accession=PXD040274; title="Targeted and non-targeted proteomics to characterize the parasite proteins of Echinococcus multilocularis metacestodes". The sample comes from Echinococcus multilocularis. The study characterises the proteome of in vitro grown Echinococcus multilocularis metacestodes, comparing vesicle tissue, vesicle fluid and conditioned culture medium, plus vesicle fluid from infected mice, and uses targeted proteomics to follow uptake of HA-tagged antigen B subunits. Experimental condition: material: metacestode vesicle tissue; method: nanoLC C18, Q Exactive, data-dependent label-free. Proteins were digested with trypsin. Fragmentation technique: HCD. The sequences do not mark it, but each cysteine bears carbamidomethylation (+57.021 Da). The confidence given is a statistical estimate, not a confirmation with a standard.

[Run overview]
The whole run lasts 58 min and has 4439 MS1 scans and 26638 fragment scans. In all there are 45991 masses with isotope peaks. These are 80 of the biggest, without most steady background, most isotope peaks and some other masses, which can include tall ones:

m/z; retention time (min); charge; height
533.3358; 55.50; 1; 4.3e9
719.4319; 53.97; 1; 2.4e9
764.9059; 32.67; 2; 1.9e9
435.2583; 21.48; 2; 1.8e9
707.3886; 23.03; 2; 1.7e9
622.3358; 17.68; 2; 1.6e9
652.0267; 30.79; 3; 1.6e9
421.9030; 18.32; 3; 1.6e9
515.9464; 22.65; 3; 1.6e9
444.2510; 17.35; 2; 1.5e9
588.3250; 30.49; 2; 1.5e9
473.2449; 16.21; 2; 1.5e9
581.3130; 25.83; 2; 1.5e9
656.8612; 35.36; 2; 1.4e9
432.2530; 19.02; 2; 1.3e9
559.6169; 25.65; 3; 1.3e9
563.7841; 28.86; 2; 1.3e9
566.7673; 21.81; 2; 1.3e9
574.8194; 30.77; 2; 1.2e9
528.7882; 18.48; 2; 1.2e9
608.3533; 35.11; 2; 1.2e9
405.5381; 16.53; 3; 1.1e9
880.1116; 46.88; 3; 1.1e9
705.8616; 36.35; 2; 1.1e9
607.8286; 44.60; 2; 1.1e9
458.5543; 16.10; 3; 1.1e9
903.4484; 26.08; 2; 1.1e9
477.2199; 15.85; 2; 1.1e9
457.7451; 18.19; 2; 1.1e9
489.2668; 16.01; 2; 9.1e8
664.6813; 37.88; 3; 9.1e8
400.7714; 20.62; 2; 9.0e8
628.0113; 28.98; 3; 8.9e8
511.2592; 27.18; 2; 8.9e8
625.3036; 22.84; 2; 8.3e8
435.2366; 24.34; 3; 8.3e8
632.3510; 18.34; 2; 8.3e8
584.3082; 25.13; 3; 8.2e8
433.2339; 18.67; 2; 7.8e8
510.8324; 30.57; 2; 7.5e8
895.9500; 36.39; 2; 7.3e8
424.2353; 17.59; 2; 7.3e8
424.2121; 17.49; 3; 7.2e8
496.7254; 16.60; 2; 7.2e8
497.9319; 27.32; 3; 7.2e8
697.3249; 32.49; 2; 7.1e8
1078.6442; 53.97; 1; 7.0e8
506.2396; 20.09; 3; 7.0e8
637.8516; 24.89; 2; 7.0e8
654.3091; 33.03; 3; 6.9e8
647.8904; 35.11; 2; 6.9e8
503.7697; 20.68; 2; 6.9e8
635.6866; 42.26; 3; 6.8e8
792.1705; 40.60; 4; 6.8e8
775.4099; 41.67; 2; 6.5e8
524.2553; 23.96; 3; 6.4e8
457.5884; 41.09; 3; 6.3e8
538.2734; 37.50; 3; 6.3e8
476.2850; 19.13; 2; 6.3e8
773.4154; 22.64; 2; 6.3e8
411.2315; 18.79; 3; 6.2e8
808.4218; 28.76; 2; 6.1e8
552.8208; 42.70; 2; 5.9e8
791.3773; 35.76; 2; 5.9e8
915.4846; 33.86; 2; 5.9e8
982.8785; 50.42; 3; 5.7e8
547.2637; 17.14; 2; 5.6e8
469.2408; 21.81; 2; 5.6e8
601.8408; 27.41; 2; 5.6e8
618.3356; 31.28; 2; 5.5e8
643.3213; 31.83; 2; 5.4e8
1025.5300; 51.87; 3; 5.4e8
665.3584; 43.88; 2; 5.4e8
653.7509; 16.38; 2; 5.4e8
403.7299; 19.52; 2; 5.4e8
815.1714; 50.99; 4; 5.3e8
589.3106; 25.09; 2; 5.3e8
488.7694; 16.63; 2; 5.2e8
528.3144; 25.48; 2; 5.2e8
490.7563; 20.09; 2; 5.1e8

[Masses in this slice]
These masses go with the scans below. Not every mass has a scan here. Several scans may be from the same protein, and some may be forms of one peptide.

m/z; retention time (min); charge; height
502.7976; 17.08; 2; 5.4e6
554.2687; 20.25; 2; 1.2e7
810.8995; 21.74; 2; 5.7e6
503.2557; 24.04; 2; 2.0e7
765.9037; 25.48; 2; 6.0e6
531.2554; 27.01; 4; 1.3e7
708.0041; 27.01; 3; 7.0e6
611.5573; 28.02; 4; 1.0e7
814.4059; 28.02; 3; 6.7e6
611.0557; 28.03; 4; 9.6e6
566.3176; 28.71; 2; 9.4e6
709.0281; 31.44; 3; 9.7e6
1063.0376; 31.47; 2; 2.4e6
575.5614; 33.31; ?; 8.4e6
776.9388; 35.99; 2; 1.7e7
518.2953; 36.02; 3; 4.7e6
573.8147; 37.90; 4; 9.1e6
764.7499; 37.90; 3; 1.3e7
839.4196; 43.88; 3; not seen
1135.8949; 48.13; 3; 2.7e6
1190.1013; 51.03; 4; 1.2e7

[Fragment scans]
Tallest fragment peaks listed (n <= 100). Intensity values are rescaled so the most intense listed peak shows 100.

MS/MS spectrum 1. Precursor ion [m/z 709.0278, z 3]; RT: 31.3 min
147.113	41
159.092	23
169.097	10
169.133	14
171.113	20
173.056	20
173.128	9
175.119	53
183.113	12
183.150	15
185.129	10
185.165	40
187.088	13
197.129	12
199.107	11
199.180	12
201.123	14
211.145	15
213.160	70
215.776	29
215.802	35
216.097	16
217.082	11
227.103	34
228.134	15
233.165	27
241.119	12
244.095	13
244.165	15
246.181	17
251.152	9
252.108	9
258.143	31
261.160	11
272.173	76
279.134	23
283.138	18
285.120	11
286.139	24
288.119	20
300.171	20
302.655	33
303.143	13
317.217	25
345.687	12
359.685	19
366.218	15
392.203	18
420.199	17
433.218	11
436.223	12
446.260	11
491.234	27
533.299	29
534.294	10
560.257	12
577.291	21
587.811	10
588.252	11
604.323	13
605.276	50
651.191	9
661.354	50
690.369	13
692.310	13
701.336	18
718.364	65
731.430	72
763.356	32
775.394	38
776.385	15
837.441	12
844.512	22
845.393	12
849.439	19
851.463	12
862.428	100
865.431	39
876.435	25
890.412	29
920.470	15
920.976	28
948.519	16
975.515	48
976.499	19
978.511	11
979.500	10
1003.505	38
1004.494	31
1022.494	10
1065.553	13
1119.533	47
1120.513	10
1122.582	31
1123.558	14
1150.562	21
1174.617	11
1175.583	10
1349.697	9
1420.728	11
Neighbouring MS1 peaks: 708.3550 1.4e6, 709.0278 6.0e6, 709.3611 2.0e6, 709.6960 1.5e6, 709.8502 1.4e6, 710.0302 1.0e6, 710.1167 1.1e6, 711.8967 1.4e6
Fragment ions: 147.113 y1; 173.056 b2; 216.097 int(GAS); 246.181 y2; 258.143 a3; 283.138 int(PAN); 286.139 b3; 288.119 int(ASE); 317.217 y3; 420.199 int(PANH); 436.223 b5-H2O; 446.260 y4; 491.234 int(PANHA); 533.299 y5; 604.323 y6; 605.276 int(PANHAN); 661.354 y7; 775.394 y8; 845.393 y9-NH3; 862.428 y9; 890.412 b9; 920.470 y18^2; 920.976 y18^2 isotope; 975.515 y10; 1003.505 b10; 1122.582 y11; 1150.562 b11; 1349.697 y13; 1420.728 y14
Peptide: DGIPANHANIFLSNGASEAVK
Assignment confidence: 0.99
From: alanine transaminase (EmuJ_000317500, A0A068XV98)

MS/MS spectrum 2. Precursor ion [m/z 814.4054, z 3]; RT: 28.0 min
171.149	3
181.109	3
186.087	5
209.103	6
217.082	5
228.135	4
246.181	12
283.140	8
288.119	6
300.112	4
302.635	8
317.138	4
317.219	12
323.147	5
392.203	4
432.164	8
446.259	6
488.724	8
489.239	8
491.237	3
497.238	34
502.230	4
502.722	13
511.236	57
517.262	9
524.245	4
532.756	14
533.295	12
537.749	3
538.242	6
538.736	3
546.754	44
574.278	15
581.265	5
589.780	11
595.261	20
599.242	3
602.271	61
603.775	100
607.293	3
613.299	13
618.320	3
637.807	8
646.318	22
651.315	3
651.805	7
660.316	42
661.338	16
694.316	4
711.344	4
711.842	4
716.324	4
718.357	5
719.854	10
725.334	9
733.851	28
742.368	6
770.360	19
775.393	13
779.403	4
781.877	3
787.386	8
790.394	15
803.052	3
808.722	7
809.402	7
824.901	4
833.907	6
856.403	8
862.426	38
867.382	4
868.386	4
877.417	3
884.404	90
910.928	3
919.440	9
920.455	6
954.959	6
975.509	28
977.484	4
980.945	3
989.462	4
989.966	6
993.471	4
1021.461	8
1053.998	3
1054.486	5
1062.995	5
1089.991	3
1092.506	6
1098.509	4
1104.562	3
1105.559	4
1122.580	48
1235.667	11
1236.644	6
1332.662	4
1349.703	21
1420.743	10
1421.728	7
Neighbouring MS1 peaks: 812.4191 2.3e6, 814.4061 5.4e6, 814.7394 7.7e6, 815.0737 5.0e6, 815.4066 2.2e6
Relative to scan 1, this peptide measures about 316.13 Da heavier. The peaks in common include scan 1's y4, y5, y8, y9, y10, y11, y13 and y14. Shifted by that mass: scan 1's b3 to 602.271 (b5 here).
Fragment ions: 181.109 int(HA-CO); 186.087 int(AN); 209.103 int(HA); 217.082 int(SE); 228.135 int(NI); 246.181 y2; 283.140 int(PAN); 288.119 int(ASE); 300.112 b2-NH3; 317.138 b2; 317.219 y3; 323.147 int(ANH); 432.164 b3; 446.259 y4; 491.237 int(PANHA); 502.230 b9-H2O^2; 502.722 b9-NH3^2; 511.236 b9^2; 533.295 y5; 537.749 b10-H2O^2; 538.242 b10-NH3^2; 546.754 b10^2; 574.278 a5; 595.261 b11-NH3^2; 602.271 b5; 603.775 b11^2; 651.315 b12-H2O^2; 651.805 b12-NH3^2; 660.316 b12^2; 725.334 b13-NH3^2; 733.851 b13^2; 742.368 a7; 770.360 b7; 775.393 y8; 779.403 y15^2; 781.877 b14-NH3^2; 790.394 b14^2; 808.722 parent-NH3^3; 824.901 b15-H2O^2; 833.907 b15^2; 856.403 a8; 862.426 y9; 867.382 b8-NH3; 868.386 b8-NH3 isotope; 884.404 b8; 910.928 b17-NH3^2; 919.440 b17^2; 954.959 b18^2; 975.509 y10; 989.462 b19-H2O^2; 989.966 b19-NH3^2; 993.471 a9; 1021.461 b9; 1053.998 b20-H2O^2; 1054.486 b20-NH3^2; 1062.995 b20^2; 1089.991 b21-NH3^2; 1092.506 b10; 1098.509 b21^2; 1104.562 y11-H2O; 1105.559 y11-NH3; 1122.580 y11; 1235.667 y12; 1349.703 y13; 1420.743 y14
Peptide: CRDGIPANHANIFLSNGASEAVK
Assignment confidence: 0.99
From: alanine transaminase (EmuJ_000317500, A0A068XV98)

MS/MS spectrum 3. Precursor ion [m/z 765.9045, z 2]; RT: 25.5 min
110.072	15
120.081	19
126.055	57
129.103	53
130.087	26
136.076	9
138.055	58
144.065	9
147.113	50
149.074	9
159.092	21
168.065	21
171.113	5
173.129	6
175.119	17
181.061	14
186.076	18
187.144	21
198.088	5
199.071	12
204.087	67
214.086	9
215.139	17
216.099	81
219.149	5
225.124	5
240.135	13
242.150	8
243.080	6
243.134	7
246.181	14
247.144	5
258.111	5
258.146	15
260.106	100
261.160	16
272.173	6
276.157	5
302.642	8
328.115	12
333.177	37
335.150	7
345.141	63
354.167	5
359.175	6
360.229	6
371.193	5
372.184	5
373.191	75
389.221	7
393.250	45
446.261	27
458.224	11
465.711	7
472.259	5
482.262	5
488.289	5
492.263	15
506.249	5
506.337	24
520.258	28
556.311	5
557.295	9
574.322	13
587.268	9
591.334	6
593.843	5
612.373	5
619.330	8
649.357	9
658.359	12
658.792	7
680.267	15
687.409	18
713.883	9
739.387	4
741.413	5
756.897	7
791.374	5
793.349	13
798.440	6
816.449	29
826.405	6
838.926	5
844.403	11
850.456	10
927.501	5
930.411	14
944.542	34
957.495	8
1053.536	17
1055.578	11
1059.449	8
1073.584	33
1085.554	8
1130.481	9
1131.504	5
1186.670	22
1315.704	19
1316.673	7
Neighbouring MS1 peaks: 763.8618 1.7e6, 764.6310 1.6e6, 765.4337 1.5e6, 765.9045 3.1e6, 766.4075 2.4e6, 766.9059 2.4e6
Fragment ions: 129.103 y1-H2O; 130.087 y1-NH3; 147.113 y1; 198.088 b2-H2O; 199.071 b2-NH3; 216.099 b2; 258.146 y2-H2O; 276.157 y2; 328.115 b3-NH3; 333.177 y3; 345.141 b3; 371.193 int(QEL); 446.261 y4; 458.224 b4; 556.311 y5-H2O; 557.295 y5-NH3; 574.322 y5; 587.268 b5; 593.843 y10^2; 619.330 b11-H2O^2; 649.357 y11-H2O^2; 658.359 y11^2; 687.409 y6; 713.883 y12-NH3^2; 756.897 parent-H2O^2; 798.440 y7-H2O; 816.449 y7; 826.405 b7-H2O; 844.403 b7; 944.542 y8; 957.495 b8; 1055.578 y9-H2O; 1073.584 y9; 1085.554 b9; 1186.670 y10; 1315.704 y11
Peptide: SQELEKELQLGEK
Assignment confidence: 0.99
From: alanine transaminase (EmuJ_000317500, A0A068XV98)
Likely interfering peptide: TIWAEHLSEECR (2+), giving 175.119 y1; 215.139 b2; 335.150 y2; 472.259 b4; 680.267 y5; 793.349 y6; 930.411 y7; 1059.449 y8

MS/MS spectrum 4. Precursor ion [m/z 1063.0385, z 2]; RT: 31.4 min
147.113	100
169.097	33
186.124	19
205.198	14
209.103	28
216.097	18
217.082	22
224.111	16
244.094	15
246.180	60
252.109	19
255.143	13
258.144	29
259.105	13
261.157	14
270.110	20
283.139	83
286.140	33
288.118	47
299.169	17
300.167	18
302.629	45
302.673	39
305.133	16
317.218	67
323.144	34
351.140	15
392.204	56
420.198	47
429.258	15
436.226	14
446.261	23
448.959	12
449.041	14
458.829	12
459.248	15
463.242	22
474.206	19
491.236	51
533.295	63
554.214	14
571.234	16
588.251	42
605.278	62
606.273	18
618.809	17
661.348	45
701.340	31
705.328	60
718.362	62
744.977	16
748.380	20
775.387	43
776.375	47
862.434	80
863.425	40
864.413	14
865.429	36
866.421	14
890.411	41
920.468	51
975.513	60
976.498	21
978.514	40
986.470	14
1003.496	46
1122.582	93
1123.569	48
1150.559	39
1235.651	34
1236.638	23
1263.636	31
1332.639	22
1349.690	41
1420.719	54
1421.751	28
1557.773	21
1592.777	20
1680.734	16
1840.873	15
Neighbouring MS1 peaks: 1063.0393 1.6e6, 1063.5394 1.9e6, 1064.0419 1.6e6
Same neutral mass as scan 1, at another charge and at about the same time. Shared peaks include that scan's y7, y8, y9, y10, y11, y13, y14 and y18^2.
Fragment ions: 147.113 y1; 169.097 int(PA); 209.103 int(HA); 216.097 int(GAS); 217.082 int(SE); 246.180 y2; 252.109 int(NH); 258.144 a3; 259.105 int(SNG); 261.157 int(IF); 270.110 int(ASE-H2O); 283.139 int(PAN); 286.140 b3; 288.118 int(ASE); 299.169 int(ANI); 317.218 y3; 323.144 int(ANH); 420.198 int(PANH); 436.226 b5-H2O; 446.261 y4; 491.236 int(PANHA); 533.295 y5; 605.278 int(PANHAN); 661.348 y7; 705.328 b7; 775.387 y8; 776.375 b8; 862.434 y9; 863.425 y17-NH3^2; 890.411 b9; 920.468 y18^2; 975.513 y10; 986.470 b10-NH3; 1003.496 b10; 1122.582 y11; 1150.559 b11; 1235.651 y12; 1263.636 b12; 1349.690 y13; 1420.719 y14; 1557.773 y15; 1592.777 b16
Peptide: DGIPANHANIFLSNGASEAVK
Assignment confidence: 0.99
From: alanine transaminase (EmuJ_000317500, A0A068XV98)

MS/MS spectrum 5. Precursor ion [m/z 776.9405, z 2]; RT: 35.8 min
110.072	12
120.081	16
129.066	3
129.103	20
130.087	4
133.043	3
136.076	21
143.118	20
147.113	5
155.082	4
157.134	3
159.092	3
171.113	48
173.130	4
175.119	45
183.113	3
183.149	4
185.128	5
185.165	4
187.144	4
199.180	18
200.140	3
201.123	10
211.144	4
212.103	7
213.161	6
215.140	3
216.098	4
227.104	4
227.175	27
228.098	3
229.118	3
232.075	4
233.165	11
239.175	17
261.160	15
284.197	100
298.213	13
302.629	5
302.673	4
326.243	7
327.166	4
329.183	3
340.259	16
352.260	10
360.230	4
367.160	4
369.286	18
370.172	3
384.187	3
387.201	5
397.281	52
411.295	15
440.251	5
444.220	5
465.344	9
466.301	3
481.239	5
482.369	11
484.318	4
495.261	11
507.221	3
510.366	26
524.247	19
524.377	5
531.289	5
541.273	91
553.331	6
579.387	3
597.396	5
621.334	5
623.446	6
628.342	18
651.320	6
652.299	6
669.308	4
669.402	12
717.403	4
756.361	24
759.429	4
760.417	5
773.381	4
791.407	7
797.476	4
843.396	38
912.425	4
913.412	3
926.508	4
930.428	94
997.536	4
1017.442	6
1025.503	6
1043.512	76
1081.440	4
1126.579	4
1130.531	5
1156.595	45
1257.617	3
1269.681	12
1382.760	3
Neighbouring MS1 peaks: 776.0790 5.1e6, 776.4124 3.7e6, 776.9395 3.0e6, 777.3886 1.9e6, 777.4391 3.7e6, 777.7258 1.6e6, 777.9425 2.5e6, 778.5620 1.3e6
Fragment ions: 143.118 a2; 155.082 int(PG); 171.113 b2; 173.130 int(LS-CO); 175.119 y1; 183.113 int(LS-H2O); 185.165 int(VL-CO); 199.180 int(LL-CO); 201.123 int(LS); 213.161 int(VL); 216.098 int(SQ); 227.175 int(LL); 284.197 b3; 326.243 int(VLL); 340.259 int(LLL); 367.160 int(PGPD); 369.286 a4; 370.172 y3-NH3; 387.201 y3; 397.281 b4; 444.220 y4; 482.369 a5; 510.366 b5; 524.247 y5-NH3; 541.273 y5; 623.446 b6; 651.320 y6-H2O; 652.299 y6-NH3; 756.361 y7; 843.396 y8; 912.425 y9-H2O; 930.428 y9; 1025.503 y10-H2O; 1043.512 y10; 1156.595 y11; 1269.681 y12; 1382.760 y13
Peptide: AVLLLLSSSQPGPDR
Assignment confidence: 0.99
From: alanine transaminase (EmuJ_000317500, A0A068XV98)

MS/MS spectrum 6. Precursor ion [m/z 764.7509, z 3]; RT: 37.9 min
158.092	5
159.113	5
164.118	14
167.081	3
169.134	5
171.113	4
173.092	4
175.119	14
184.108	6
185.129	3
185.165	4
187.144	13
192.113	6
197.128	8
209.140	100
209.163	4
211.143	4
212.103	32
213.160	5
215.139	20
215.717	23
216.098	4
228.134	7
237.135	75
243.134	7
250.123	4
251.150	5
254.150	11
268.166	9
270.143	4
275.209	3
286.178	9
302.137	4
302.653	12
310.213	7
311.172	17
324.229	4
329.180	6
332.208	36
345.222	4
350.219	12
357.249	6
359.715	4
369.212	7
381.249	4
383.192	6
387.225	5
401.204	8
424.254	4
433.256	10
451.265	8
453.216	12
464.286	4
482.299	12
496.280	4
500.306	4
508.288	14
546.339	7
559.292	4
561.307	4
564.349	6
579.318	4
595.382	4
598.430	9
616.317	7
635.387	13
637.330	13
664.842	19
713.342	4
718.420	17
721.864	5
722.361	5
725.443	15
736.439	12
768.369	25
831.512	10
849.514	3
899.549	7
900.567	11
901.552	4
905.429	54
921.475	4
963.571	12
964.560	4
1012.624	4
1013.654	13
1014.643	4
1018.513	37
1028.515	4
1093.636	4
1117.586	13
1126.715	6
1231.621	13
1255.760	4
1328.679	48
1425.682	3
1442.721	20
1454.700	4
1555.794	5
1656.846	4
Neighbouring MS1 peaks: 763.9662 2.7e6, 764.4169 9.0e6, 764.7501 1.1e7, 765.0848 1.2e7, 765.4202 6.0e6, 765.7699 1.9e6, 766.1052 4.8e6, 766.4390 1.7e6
Fragment ions: 158.092 y1-NH3; 171.113 int(AV); 173.092 int(AT); 175.119 y1; 184.108 int(NP-CO); 185.129 int(LA); 185.165 int(VL-CO); 187.144 int(LT-CO); 197.128 int(LT-H2O); 209.140 a2; 212.103 int(NP); 213.160 int(VL); 215.139 int(LT); 228.134 int(IN); 237.135 b2; 251.150 int(IH); 268.166 int(TLA-H2O); 286.178 int(TLA); 311.172 int(PNV); 329.180 int(TIN); 332.208 b3-H2O; 345.222 y3; 350.219 b3; 359.715 b7-H2O^2; 387.225 int(TLAT); 424.254 int(PNVI); 433.256 b4-H2O; 451.265 b4; 453.216 y7^2; 508.288 y4; 546.339 b5-H2O; 559.292 y9^2; 564.349 b5; 579.318 b11-NH3^2; 616.317 y10^2; 635.387 b6; 637.330 y5; 664.842 y11^2; 713.342 y12-NH3^2; 718.420 b7-H2O; 721.864 y12^2; 722.361 y12^2 isotope; 736.439 b7; 768.369 y6; 831.512 b8-H2O; 849.514 b8; 905.429 y7; 963.571 b9; 1018.513 y8; 1117.586 y9; 1231.621 y10; 1328.679 y11; 1425.682 y12-NH3; 1442.721 y12; 1555.794 y13; 1656.846 y14
Peptide: HVLTLATINPNVIHMEYAVR as its M+1 isotope
Assignment confidence: 0.99
From: alanine transaminase (EmuJ_000317500, A0A068XV98)

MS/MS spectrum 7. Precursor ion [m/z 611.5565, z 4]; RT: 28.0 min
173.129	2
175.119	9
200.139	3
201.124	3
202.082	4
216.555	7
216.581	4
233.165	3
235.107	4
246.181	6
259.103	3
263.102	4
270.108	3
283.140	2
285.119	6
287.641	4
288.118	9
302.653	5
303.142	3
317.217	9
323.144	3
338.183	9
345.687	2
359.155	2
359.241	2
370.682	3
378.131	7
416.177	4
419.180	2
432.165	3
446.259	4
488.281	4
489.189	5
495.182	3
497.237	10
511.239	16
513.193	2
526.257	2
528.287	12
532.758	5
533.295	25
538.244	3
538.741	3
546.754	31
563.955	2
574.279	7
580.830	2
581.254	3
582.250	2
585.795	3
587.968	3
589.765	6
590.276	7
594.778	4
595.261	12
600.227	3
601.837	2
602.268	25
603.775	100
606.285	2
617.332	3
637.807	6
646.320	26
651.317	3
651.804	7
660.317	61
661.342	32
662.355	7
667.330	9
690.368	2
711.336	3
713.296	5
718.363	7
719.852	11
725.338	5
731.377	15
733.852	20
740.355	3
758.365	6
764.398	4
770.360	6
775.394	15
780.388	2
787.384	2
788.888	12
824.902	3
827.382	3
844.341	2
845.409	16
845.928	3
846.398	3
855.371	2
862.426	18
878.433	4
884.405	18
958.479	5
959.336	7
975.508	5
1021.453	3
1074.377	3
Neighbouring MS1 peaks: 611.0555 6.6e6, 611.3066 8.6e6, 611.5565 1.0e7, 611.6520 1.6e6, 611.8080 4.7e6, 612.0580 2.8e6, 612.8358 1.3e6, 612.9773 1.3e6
Fragment ions: 173.129 int(LS-CO); 201.124 int(LS); 202.082 int(SN); 246.181 y2; 259.103 int(SNG); 270.108 int(ASE-H2O); 283.140 int(PAN); 288.118 int(ASE); 317.217 y3; 323.144 int(ANH); 359.155 int(ASEA); 432.165 b3; 446.259 y4; 489.189 b4; 511.239 b9^2; 533.295 y5; 538.244 b10-NH3^2; 538.741 b10-NH3^2 isotope; 546.754 b10^2; 574.279 a5; 595.261 b11-NH3^2; 602.268 b5; 603.775 b11^2; 651.317 b12-H2O^2; 651.804 b12-NH3^2; 660.317 b12^2; 725.338 b13-NH3^2; 733.852 b13^2; 758.365 y8-NH3; 770.360 b7; 775.394 y8; 824.902 b15-H2O^2; 845.409 y9-NH3; 862.426 y9; 884.405 b8; 958.479 y10-NH3; 975.508 y10; 1021.453 b9
Peptide: CRDGIPANHANIFLSNGASEAVK as its M+2 isotope
Assignment confidence: 0.99
From: alanine transaminase (EmuJ_000317500, A0A068XV98)

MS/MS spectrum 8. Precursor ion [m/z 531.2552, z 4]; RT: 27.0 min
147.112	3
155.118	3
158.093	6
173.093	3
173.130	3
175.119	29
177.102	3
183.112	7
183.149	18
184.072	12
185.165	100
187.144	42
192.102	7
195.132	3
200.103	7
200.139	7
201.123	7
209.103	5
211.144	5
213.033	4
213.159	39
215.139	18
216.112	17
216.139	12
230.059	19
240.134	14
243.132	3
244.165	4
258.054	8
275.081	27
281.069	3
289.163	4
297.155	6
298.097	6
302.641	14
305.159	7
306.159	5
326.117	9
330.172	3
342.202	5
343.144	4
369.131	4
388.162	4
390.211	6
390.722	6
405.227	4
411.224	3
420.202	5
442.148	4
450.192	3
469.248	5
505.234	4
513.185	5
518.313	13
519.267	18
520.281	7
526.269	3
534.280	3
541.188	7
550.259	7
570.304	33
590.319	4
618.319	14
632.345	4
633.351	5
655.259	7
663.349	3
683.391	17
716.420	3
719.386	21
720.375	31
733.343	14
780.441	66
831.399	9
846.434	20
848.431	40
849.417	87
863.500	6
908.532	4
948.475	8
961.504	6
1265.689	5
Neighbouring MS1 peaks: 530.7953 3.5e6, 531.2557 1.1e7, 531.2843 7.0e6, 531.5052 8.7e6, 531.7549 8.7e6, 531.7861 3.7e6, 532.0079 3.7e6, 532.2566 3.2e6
Fragment ions: 158.093 y1-NH3; 175.119 y1; 258.054 b2-NH3; 275.081 b2; 305.159 y2-NH3; 342.202 y5^2; 369.131 int(CHA); 388.162 b3; 390.722 y6^2; 469.248 y3; 570.304 y4; 633.351 y11^2; 683.391 y5; 780.441 y6; 908.532 y7; 1265.689 y11
Peptide: CNIGDCHATGQKPITFFR
Assignment confidence: 0.99
From: alanine transaminase (EmuJ_000317500, A0A068XV98)
Likely interfering peptide: LVESDLVMR (2+), giving 213.159 b2; 306.159 y2; 405.227 y3; 518.313 y4; 720.375 y6; 849.417 y7; 948.475 y8

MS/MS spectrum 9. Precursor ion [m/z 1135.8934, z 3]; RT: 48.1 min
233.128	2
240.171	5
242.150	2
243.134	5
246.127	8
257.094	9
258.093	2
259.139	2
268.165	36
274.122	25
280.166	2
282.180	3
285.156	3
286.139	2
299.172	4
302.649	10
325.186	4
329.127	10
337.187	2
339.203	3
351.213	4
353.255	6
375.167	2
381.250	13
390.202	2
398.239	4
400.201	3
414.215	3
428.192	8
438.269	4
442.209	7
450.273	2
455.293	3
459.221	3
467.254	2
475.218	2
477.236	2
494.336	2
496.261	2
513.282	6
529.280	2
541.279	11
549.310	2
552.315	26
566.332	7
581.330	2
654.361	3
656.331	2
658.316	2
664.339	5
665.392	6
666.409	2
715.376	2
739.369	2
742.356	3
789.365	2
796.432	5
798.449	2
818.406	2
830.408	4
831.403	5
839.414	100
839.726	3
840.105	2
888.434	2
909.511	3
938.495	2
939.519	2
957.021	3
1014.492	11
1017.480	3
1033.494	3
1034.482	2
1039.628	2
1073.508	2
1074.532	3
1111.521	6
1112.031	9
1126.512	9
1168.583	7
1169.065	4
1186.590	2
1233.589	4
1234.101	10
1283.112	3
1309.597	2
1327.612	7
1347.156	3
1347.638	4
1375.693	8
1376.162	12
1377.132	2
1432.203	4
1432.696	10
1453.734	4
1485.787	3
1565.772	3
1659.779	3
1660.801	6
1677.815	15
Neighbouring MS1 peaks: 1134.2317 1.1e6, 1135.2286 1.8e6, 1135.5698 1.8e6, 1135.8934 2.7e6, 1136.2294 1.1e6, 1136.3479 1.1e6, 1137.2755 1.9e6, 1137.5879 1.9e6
Fragment ions: 246.127 a2; 259.139 y2-NH3; 268.165 int(PAV); 274.122 b2; 286.139 int(GQ(deam)V); 329.127 int(CPA); 351.213 int(PPR); 381.250 int(PAVL); 414.215 a4; 428.192 int(CPAV); 438.269 int(PAVLG); 442.209 b4; 459.221 y7^2; 513.282 a5; 541.279 b5; 552.315 y4; 654.361 b6; 664.339 int(PPRPSE); 742.356 y12^2; 830.408 y6; 839.414 y14^2; 1014.492 y8; 1033.494 y17^2; 1111.521 y19^2; 1112.031 y19^2 isotope; 1126.512 y9-NH3; 1233.589 y21^2; 1234.101 y21^2 isotope; 1283.112 y22^2; 1309.597 y11-H2O; 1327.612 y11; 1347.638 y23^2; 1376.162 y24^2; 1432.696 y25^2; 1660.801 y14-NH3; 1677.815 y14
Peptide: LCPAVLGQ(deam)VMIGVICDPPRPSEPSYDLYTR as its M+1 isotope
Assignment confidence: 0.85
From: alanine transaminase (EmuJ_000317500, A0A068XV98)

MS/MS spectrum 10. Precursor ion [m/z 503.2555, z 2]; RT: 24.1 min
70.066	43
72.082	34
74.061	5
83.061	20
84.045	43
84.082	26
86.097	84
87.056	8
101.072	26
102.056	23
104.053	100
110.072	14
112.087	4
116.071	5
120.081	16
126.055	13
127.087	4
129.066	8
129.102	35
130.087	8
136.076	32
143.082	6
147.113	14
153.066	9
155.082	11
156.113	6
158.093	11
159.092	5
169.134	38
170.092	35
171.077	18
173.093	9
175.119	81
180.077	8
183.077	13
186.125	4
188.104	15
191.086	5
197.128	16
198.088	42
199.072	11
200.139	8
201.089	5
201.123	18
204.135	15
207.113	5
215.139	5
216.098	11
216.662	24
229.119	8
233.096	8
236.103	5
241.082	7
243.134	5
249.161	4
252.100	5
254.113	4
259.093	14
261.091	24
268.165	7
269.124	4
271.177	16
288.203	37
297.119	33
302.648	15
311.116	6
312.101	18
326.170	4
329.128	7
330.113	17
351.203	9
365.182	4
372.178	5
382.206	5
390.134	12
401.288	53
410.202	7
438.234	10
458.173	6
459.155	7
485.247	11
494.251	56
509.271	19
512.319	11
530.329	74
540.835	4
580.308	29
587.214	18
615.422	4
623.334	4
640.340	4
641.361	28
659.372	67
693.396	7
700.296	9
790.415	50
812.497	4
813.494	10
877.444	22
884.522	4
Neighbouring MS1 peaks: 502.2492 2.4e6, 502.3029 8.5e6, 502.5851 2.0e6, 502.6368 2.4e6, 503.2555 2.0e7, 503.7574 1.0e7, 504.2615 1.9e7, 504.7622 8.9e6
Fragment ions: 84.045 imm(E-H2O); 86.097 imm(L/I); 101.072 a1; 102.056 imm(E); 104.053 imm(M); 112.087 imm(R-NH3); 158.093 y1-NH3; 175.119 y1; 188.104 a2; 198.088 b2-H2O; 199.072 b2-NH3; 215.139 int(EI-CO); 216.098 b2; 233.096 int(ME-CO); 241.082 int(EE-H2O); 243.134 int(EI); 259.093 int(EE); 261.091 int(ME); 271.177 y2-NH3; 288.203 y2; 329.128 b3-H2O; 330.113 b3-NH3; 372.178 int(EEI); 390.134 int(MEE); 401.288 y3; 458.173 b4-H2O; 459.155 b4-NH3; 494.251 parent-H2O^2; 512.319 y4-H2O; 530.329 y4; 587.214 b5-H2O; 641.361 y5-H2O; 659.372 y5; 700.296 b6-H2O; 790.415 y6; 877.444 y7
Peptide: QSMEEIIR
Assignment confidence: 0.99
From: alanine transaminase (EmuJ_000317500, A0A068XV98)

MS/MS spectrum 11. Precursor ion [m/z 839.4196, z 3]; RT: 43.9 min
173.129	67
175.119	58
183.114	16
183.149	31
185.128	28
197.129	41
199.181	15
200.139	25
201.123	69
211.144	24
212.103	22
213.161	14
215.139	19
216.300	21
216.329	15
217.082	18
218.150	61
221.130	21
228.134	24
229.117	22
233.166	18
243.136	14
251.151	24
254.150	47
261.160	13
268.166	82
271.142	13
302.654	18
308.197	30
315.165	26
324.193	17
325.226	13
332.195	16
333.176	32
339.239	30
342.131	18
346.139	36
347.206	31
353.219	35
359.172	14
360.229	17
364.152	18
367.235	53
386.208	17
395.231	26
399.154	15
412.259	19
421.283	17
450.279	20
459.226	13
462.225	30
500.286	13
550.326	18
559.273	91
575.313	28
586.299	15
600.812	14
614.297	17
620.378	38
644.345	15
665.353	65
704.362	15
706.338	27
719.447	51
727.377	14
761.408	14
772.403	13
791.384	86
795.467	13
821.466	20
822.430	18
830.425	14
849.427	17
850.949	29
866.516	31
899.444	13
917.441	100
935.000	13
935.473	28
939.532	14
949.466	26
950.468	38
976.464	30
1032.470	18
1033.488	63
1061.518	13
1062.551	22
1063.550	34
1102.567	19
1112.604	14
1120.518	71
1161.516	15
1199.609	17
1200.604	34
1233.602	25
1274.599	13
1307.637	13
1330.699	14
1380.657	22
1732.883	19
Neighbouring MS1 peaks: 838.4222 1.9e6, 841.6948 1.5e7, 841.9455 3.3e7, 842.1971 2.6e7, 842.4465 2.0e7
Fragment ions: 200.139 a2; 201.123 y2-NH3; 218.150 y2; 228.134 b2; 308.197 int(PPL); 315.165 y3-H2O; 324.193 b3-NH3; 333.176 y3; 342.131 int(EDP); 359.172 int(PNF); 395.231 b4-NH3; 412.259 b4; 421.283 int(PPLL); 459.226 y8^2; 462.225 y4; 550.326 int(PPLLE); 559.273 y5; 665.353 int(PPLLED); 706.338 y6; 772.403 b7; 791.384 y14^2; 917.441 y8; 935.473 b8; 1032.470 y9; 1161.516 y10; 1274.599 y11
Peptide: QVIALCSYPPLLEDPNFPEDAK
Assignment confidence: 0.99
From: alanine transaminase (EmuJ_000317500, A0A068XV98)

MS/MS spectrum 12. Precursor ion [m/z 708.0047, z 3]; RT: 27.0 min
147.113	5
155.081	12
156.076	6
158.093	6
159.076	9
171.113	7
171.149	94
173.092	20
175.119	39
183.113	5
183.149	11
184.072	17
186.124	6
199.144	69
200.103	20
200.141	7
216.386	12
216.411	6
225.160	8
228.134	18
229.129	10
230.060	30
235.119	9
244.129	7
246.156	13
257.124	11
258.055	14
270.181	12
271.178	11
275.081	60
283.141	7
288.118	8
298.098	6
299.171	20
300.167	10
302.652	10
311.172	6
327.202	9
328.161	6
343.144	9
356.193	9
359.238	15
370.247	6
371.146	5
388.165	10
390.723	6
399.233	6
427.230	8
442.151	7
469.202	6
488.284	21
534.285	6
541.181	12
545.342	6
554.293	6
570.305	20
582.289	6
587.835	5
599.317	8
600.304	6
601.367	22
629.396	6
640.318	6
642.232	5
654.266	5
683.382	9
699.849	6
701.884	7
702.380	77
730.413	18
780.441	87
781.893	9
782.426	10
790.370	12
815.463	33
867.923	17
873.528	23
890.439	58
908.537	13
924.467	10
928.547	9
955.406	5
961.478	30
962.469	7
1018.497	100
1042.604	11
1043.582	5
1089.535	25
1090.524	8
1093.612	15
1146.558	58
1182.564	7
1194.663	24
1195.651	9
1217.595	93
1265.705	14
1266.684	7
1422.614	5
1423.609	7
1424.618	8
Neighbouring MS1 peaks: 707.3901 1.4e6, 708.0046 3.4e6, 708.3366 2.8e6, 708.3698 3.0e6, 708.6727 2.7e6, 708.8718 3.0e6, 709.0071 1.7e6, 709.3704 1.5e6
Same neutral mass as scan 8, in a different charge state and at about the same time. Recurring here: scan 8's b3, y1, y4, y5, y6, y6^2, y7 and y11.
Fragment ions: 158.093 y1-NH3; 175.119 y1; 258.055 b2-NH3; 275.081 b2; 388.165 b3; 390.723 y6^2; 570.305 y4; 683.382 y5; 701.884 y12^2; 780.441 y6; 781.893 y13^2; 867.923 y15^2; 908.537 y7; 924.467 y16^2; 1093.612 y9; 1194.663 y10; 1265.705 y11
Peptide: CNIGDCHATGQKPITFFR
Assignment confidence: 0.99
From: alanine transaminase (EmuJ_000317500, A0A068XV98)

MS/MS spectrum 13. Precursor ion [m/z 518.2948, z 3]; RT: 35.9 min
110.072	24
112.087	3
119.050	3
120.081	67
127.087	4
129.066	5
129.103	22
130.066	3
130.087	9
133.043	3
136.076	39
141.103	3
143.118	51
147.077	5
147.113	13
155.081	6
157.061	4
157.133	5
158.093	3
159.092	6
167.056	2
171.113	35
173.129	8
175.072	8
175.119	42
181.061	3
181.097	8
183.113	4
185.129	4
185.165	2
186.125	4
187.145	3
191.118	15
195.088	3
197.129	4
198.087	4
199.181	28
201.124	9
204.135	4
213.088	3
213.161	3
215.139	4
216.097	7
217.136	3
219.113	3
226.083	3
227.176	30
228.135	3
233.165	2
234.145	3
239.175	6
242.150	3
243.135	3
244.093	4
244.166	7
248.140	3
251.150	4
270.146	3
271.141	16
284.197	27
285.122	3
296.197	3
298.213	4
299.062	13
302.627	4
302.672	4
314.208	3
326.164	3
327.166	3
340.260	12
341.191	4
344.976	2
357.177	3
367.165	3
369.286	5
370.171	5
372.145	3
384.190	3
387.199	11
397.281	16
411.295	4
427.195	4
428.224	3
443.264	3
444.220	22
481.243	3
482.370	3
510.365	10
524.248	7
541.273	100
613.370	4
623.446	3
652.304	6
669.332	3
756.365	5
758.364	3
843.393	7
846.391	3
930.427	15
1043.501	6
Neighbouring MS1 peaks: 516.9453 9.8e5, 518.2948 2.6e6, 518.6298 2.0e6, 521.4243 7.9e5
The same neutral mass as scan 5, in a different charge state and at about the same time. The peaks in common include that scan's b6, y1, y3, y4, y5, y7, y8 and y9.
Fragment ions: 112.087 imm(R-NH3); 127.087 int(PG-CO); 143.118 a2; 147.077 int(SS-CO); 155.081 int(PG); 157.061 int(SS-H2O); 158.093 y1-NH3; 171.113 b2; 173.129 int(LS-CO); 175.072 int(SS); 175.119 y1; 183.113 int(LS-H2O); 185.165 int(VL-CO); 198.087 int(SQ-H2O); 199.181 int(LL-CO); 201.124 int(LS); 213.088 int(PD); 213.161 int(VL); 216.097 int(SQ); 227.176 int(LL); 271.141 y5^2; 284.197 b3; 296.197 int(LLS-H2O); 314.208 int(LLS); 326.164 y6-H2O^2; 340.260 int(LLL); 369.286 a4; 370.171 y3-NH3; 387.199 y3; 397.281 b4; 427.195 y4-NH3; 444.220 y4; 482.370 a5; 510.365 b5; 524.248 y5-NH3; 541.273 y5; 623.446 b6; 652.304 y6-NH3; 669.332 y6; 756.365 y7; 843.393 y8; 930.427 y9
Peptide: AVLLLLSSSQPGPDR
Assignment confidence: 0.99
From: alanine transaminase (EmuJ_000317500, A0A068XV98)

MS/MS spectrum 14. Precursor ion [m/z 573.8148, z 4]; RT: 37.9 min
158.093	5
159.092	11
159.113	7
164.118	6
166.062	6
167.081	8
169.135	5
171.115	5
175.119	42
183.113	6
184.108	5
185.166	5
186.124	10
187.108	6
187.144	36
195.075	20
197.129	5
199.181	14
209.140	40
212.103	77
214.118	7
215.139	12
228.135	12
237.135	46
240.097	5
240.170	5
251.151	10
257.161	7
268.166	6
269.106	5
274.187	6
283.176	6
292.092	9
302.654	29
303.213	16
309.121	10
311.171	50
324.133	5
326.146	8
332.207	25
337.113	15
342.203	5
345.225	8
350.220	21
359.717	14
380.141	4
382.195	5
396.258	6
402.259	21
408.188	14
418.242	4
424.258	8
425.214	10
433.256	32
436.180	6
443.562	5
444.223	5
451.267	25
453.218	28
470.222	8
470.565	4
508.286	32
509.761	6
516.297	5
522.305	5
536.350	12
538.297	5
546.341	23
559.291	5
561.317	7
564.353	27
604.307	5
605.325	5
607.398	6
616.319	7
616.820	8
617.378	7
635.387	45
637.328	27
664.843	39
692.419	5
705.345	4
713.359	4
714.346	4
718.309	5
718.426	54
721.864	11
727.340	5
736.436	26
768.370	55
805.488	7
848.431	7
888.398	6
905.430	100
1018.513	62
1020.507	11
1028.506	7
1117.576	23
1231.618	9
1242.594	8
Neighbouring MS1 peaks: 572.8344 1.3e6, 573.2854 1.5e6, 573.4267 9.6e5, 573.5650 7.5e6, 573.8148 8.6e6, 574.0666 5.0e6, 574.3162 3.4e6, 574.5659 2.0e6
Fragment ions: 158.093 y1-NH3; 171.115 int(AV); 175.119 y1; 184.108 int(NP-CO); 186.124 int(NV-CO); 187.144 int(LT-CO); 197.129 int(LT-H2O); 209.140 a2; 212.103 int(NP); 214.118 int(NV); 215.139 int(LT); 228.135 int(IN); 237.135 b2; 251.151 int(IH); 257.161 y2-NH3; 269.106 int(HM); 274.187 y2; 311.171 int(PNV); 326.146 int(NPN); 332.207 b3-H2O; 345.225 y3; 350.220 b3; 359.717 b7-H2O^2; 424.258 int(PNVI); 425.214 int(NPNV); 433.256 b4-H2O; 443.562 y11^3; 451.267 b4; 453.218 y7^2; 508.286 y4; 509.761 y8^2; 546.341 b5-H2O; 559.291 y9^2; 561.317 int(PNVIH); 564.353 b5; 616.319 y10^2; 616.820 y10^2 isotope; 617.378 b6-H2O; 635.387 b6; 637.328 y5; 664.843 y11^2; 718.426 b7-H2O; 721.864 y12^2; 736.436 b7; 768.370 y6; 888.398 y7-NH3; 905.430 y7; 1018.513 y8; 1117.576 y9; 1231.618 y10
Peptide: HVLTLATINPNVIHMEYAVR as its M+1 isotope
Assignment confidence: 0.99
From: alanine transaminase (EmuJ_000317500, A0A068XV98)

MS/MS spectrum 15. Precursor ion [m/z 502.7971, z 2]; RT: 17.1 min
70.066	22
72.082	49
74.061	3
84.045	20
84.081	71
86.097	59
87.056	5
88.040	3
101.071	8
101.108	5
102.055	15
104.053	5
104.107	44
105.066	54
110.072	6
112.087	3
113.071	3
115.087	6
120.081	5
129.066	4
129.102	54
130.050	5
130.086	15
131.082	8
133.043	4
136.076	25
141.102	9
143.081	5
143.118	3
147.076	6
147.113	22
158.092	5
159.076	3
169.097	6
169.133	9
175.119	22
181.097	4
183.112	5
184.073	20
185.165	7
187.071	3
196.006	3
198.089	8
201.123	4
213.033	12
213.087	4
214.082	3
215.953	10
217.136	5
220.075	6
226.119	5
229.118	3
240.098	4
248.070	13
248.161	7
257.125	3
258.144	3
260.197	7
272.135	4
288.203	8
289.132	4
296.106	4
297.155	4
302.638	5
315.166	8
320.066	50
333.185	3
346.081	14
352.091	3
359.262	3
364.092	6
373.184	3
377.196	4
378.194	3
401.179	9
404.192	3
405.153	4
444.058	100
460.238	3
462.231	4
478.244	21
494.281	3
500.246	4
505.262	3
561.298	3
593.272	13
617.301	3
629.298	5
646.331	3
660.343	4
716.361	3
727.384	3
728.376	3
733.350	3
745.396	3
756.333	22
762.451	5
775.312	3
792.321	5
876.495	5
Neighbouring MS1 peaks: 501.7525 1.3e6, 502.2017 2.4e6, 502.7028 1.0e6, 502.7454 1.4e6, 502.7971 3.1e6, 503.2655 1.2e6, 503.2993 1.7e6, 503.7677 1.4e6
Fragment ions: 72.082 imm(V); 84.045 imm(Q-NH3); 84.081 imm(K-NH3); 86.097 imm(L/I); 87.056 imm(N); 101.071 imm(Q); 101.108 a1; 120.081 imm(F); 129.102 y1-H2O; 130.086 y1-NH3; 147.113 y1; 226.119 b2-NH3; 260.197 y2; 359.262 y3; 373.184 b3-NH3; 494.281 parent-NH3^2; 629.298 b5-NH3; 646.331 b5; 727.384 b6-H2O; 728.376 b6-NH3; 745.396 b6; 762.451 y6; 876.495 y7
Peptide: KNFQQVIK
Assignment confidence: 0.99
From: alanine transaminase (EmuJ_000317500, A0A068XV98)
Likely interfering peptide: SCYDTAMR (2+), giving 175.119 y1; 248.070 b2; 377.196 y3; 478.244 y4; 593.272 y5; 756.333 y6

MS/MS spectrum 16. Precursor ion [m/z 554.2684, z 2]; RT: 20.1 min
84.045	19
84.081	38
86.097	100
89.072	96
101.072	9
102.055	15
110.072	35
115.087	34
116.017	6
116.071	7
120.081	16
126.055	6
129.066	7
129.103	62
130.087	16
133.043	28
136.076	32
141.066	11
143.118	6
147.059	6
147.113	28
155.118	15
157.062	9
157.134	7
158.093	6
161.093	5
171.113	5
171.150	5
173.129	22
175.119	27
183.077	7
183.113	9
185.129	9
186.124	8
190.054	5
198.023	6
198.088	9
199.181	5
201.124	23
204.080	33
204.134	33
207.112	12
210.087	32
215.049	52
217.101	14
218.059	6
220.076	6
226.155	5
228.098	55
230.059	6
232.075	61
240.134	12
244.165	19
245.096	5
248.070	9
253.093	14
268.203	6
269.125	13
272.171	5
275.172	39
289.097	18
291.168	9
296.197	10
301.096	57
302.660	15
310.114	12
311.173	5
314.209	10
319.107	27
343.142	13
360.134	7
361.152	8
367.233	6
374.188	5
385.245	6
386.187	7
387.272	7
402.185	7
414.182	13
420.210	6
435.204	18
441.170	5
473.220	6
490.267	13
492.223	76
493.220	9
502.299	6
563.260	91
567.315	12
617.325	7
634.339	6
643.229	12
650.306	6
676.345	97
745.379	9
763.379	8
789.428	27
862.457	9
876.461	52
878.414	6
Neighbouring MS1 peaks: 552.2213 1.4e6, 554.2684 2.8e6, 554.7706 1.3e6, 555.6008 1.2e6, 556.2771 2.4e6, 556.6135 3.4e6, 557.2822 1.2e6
Fragment ions: 84.081 imm(K-NH3); 86.097 imm(L/I); 129.103 y1-H2O; 130.087 y1-NH3; 133.043 imm(C(cam)); 147.113 y1; 186.124 y2-H2O; 204.080 a2; 204.134 y2; 232.075 b2; 275.172 y3; 289.097 int(AGC); 296.197 int(SIL-H2O); 301.096 b3-H2O; 314.209 int(SIL); 319.107 b3; 343.142 int(CSI-H2O); 360.134 int(AGCA); 361.152 int(CSI); 385.245 int(SILA); 414.182 b4-H2O; 435.204 y4; 492.223 y5; 563.260 y6; 676.345 y7; 789.428 y8; 876.461 y9
Peptide: ACSILAGCAGK
Assignment confidence: 0.99
From: alanine transaminase (EmuJ_000317500, A0A068XV98)

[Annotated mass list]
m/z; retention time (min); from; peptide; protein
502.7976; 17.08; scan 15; KNFQQVIK; alanine transaminase (A0A068XV98)
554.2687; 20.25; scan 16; ACSILAGCAGK; alanine transaminase (A0A068XV98)
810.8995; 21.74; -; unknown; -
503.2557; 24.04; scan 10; QSMEEIIR; alanine transaminase (A0A068XV98)
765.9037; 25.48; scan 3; SQELEKELQLGEK; alanine transaminase (A0A068XV98)
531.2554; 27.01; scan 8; CNIGDCHATGQKPITFFR; alanine transaminase (A0A068XV98)
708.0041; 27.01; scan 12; CNIGDCHATGQKPITFFR; alanine transaminase (A0A068XV98)
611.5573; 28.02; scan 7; CRDGIPANHANIFLSNGASEAVK as its M+2 isotope; alanine transaminase (A0A068XV98)
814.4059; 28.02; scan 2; CRDGIPANHANIFLSNGASEAVK; alanine transaminase (A0A068XV98)
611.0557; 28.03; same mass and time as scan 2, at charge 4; CRDGIPANHANIFLSNGASEAVK; alanine transaminase (A0A068XV98)
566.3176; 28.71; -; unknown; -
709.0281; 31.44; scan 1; DGIPANHANIFLSNGASEAVK; alanine transaminase (A0A068XV98)
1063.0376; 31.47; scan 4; DGIPANHANIFLSNGASEAVK; alanine transaminase (A0A068XV98)
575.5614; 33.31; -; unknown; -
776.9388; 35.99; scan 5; AVLLLLSSSQPGPDR; alanine transaminase (A0A068XV98)
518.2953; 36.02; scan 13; AVLLLLSSSQPGPDR; alanine transaminase (A0A068XV98)
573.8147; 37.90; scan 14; HVLTLATINPNVIHMEYAVR as its M+1 isotope; alanine transaminase (A0A068XV98)
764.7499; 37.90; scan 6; HVLTLATINPNVIHMEYAVR as its M+1 isotope; alanine transaminase (A0A068XV98)
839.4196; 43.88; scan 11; QVIALCSYPPLLEDPNFPEDAK; alanine transaminase (A0A068XV98)
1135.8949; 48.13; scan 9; LCPAVLGQ(deam)VMIGVICDPPRPSEPSYDLYTR as its M+1 isotope; alanine transaminase (A0A068XV98)
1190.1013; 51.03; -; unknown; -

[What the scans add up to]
- Scans 1, 2, 3, 4, 5, 6, 7, 8, 9, 10, 11, 12, 13, 14, 15 and 16: 11 peptides of alanine transaminase (EmuJ_000317500, A0A068XV98). These scans cover residues 52-71, 78-138, 141-151, 175-212, 286-293 and 382-411 of its 587 residues.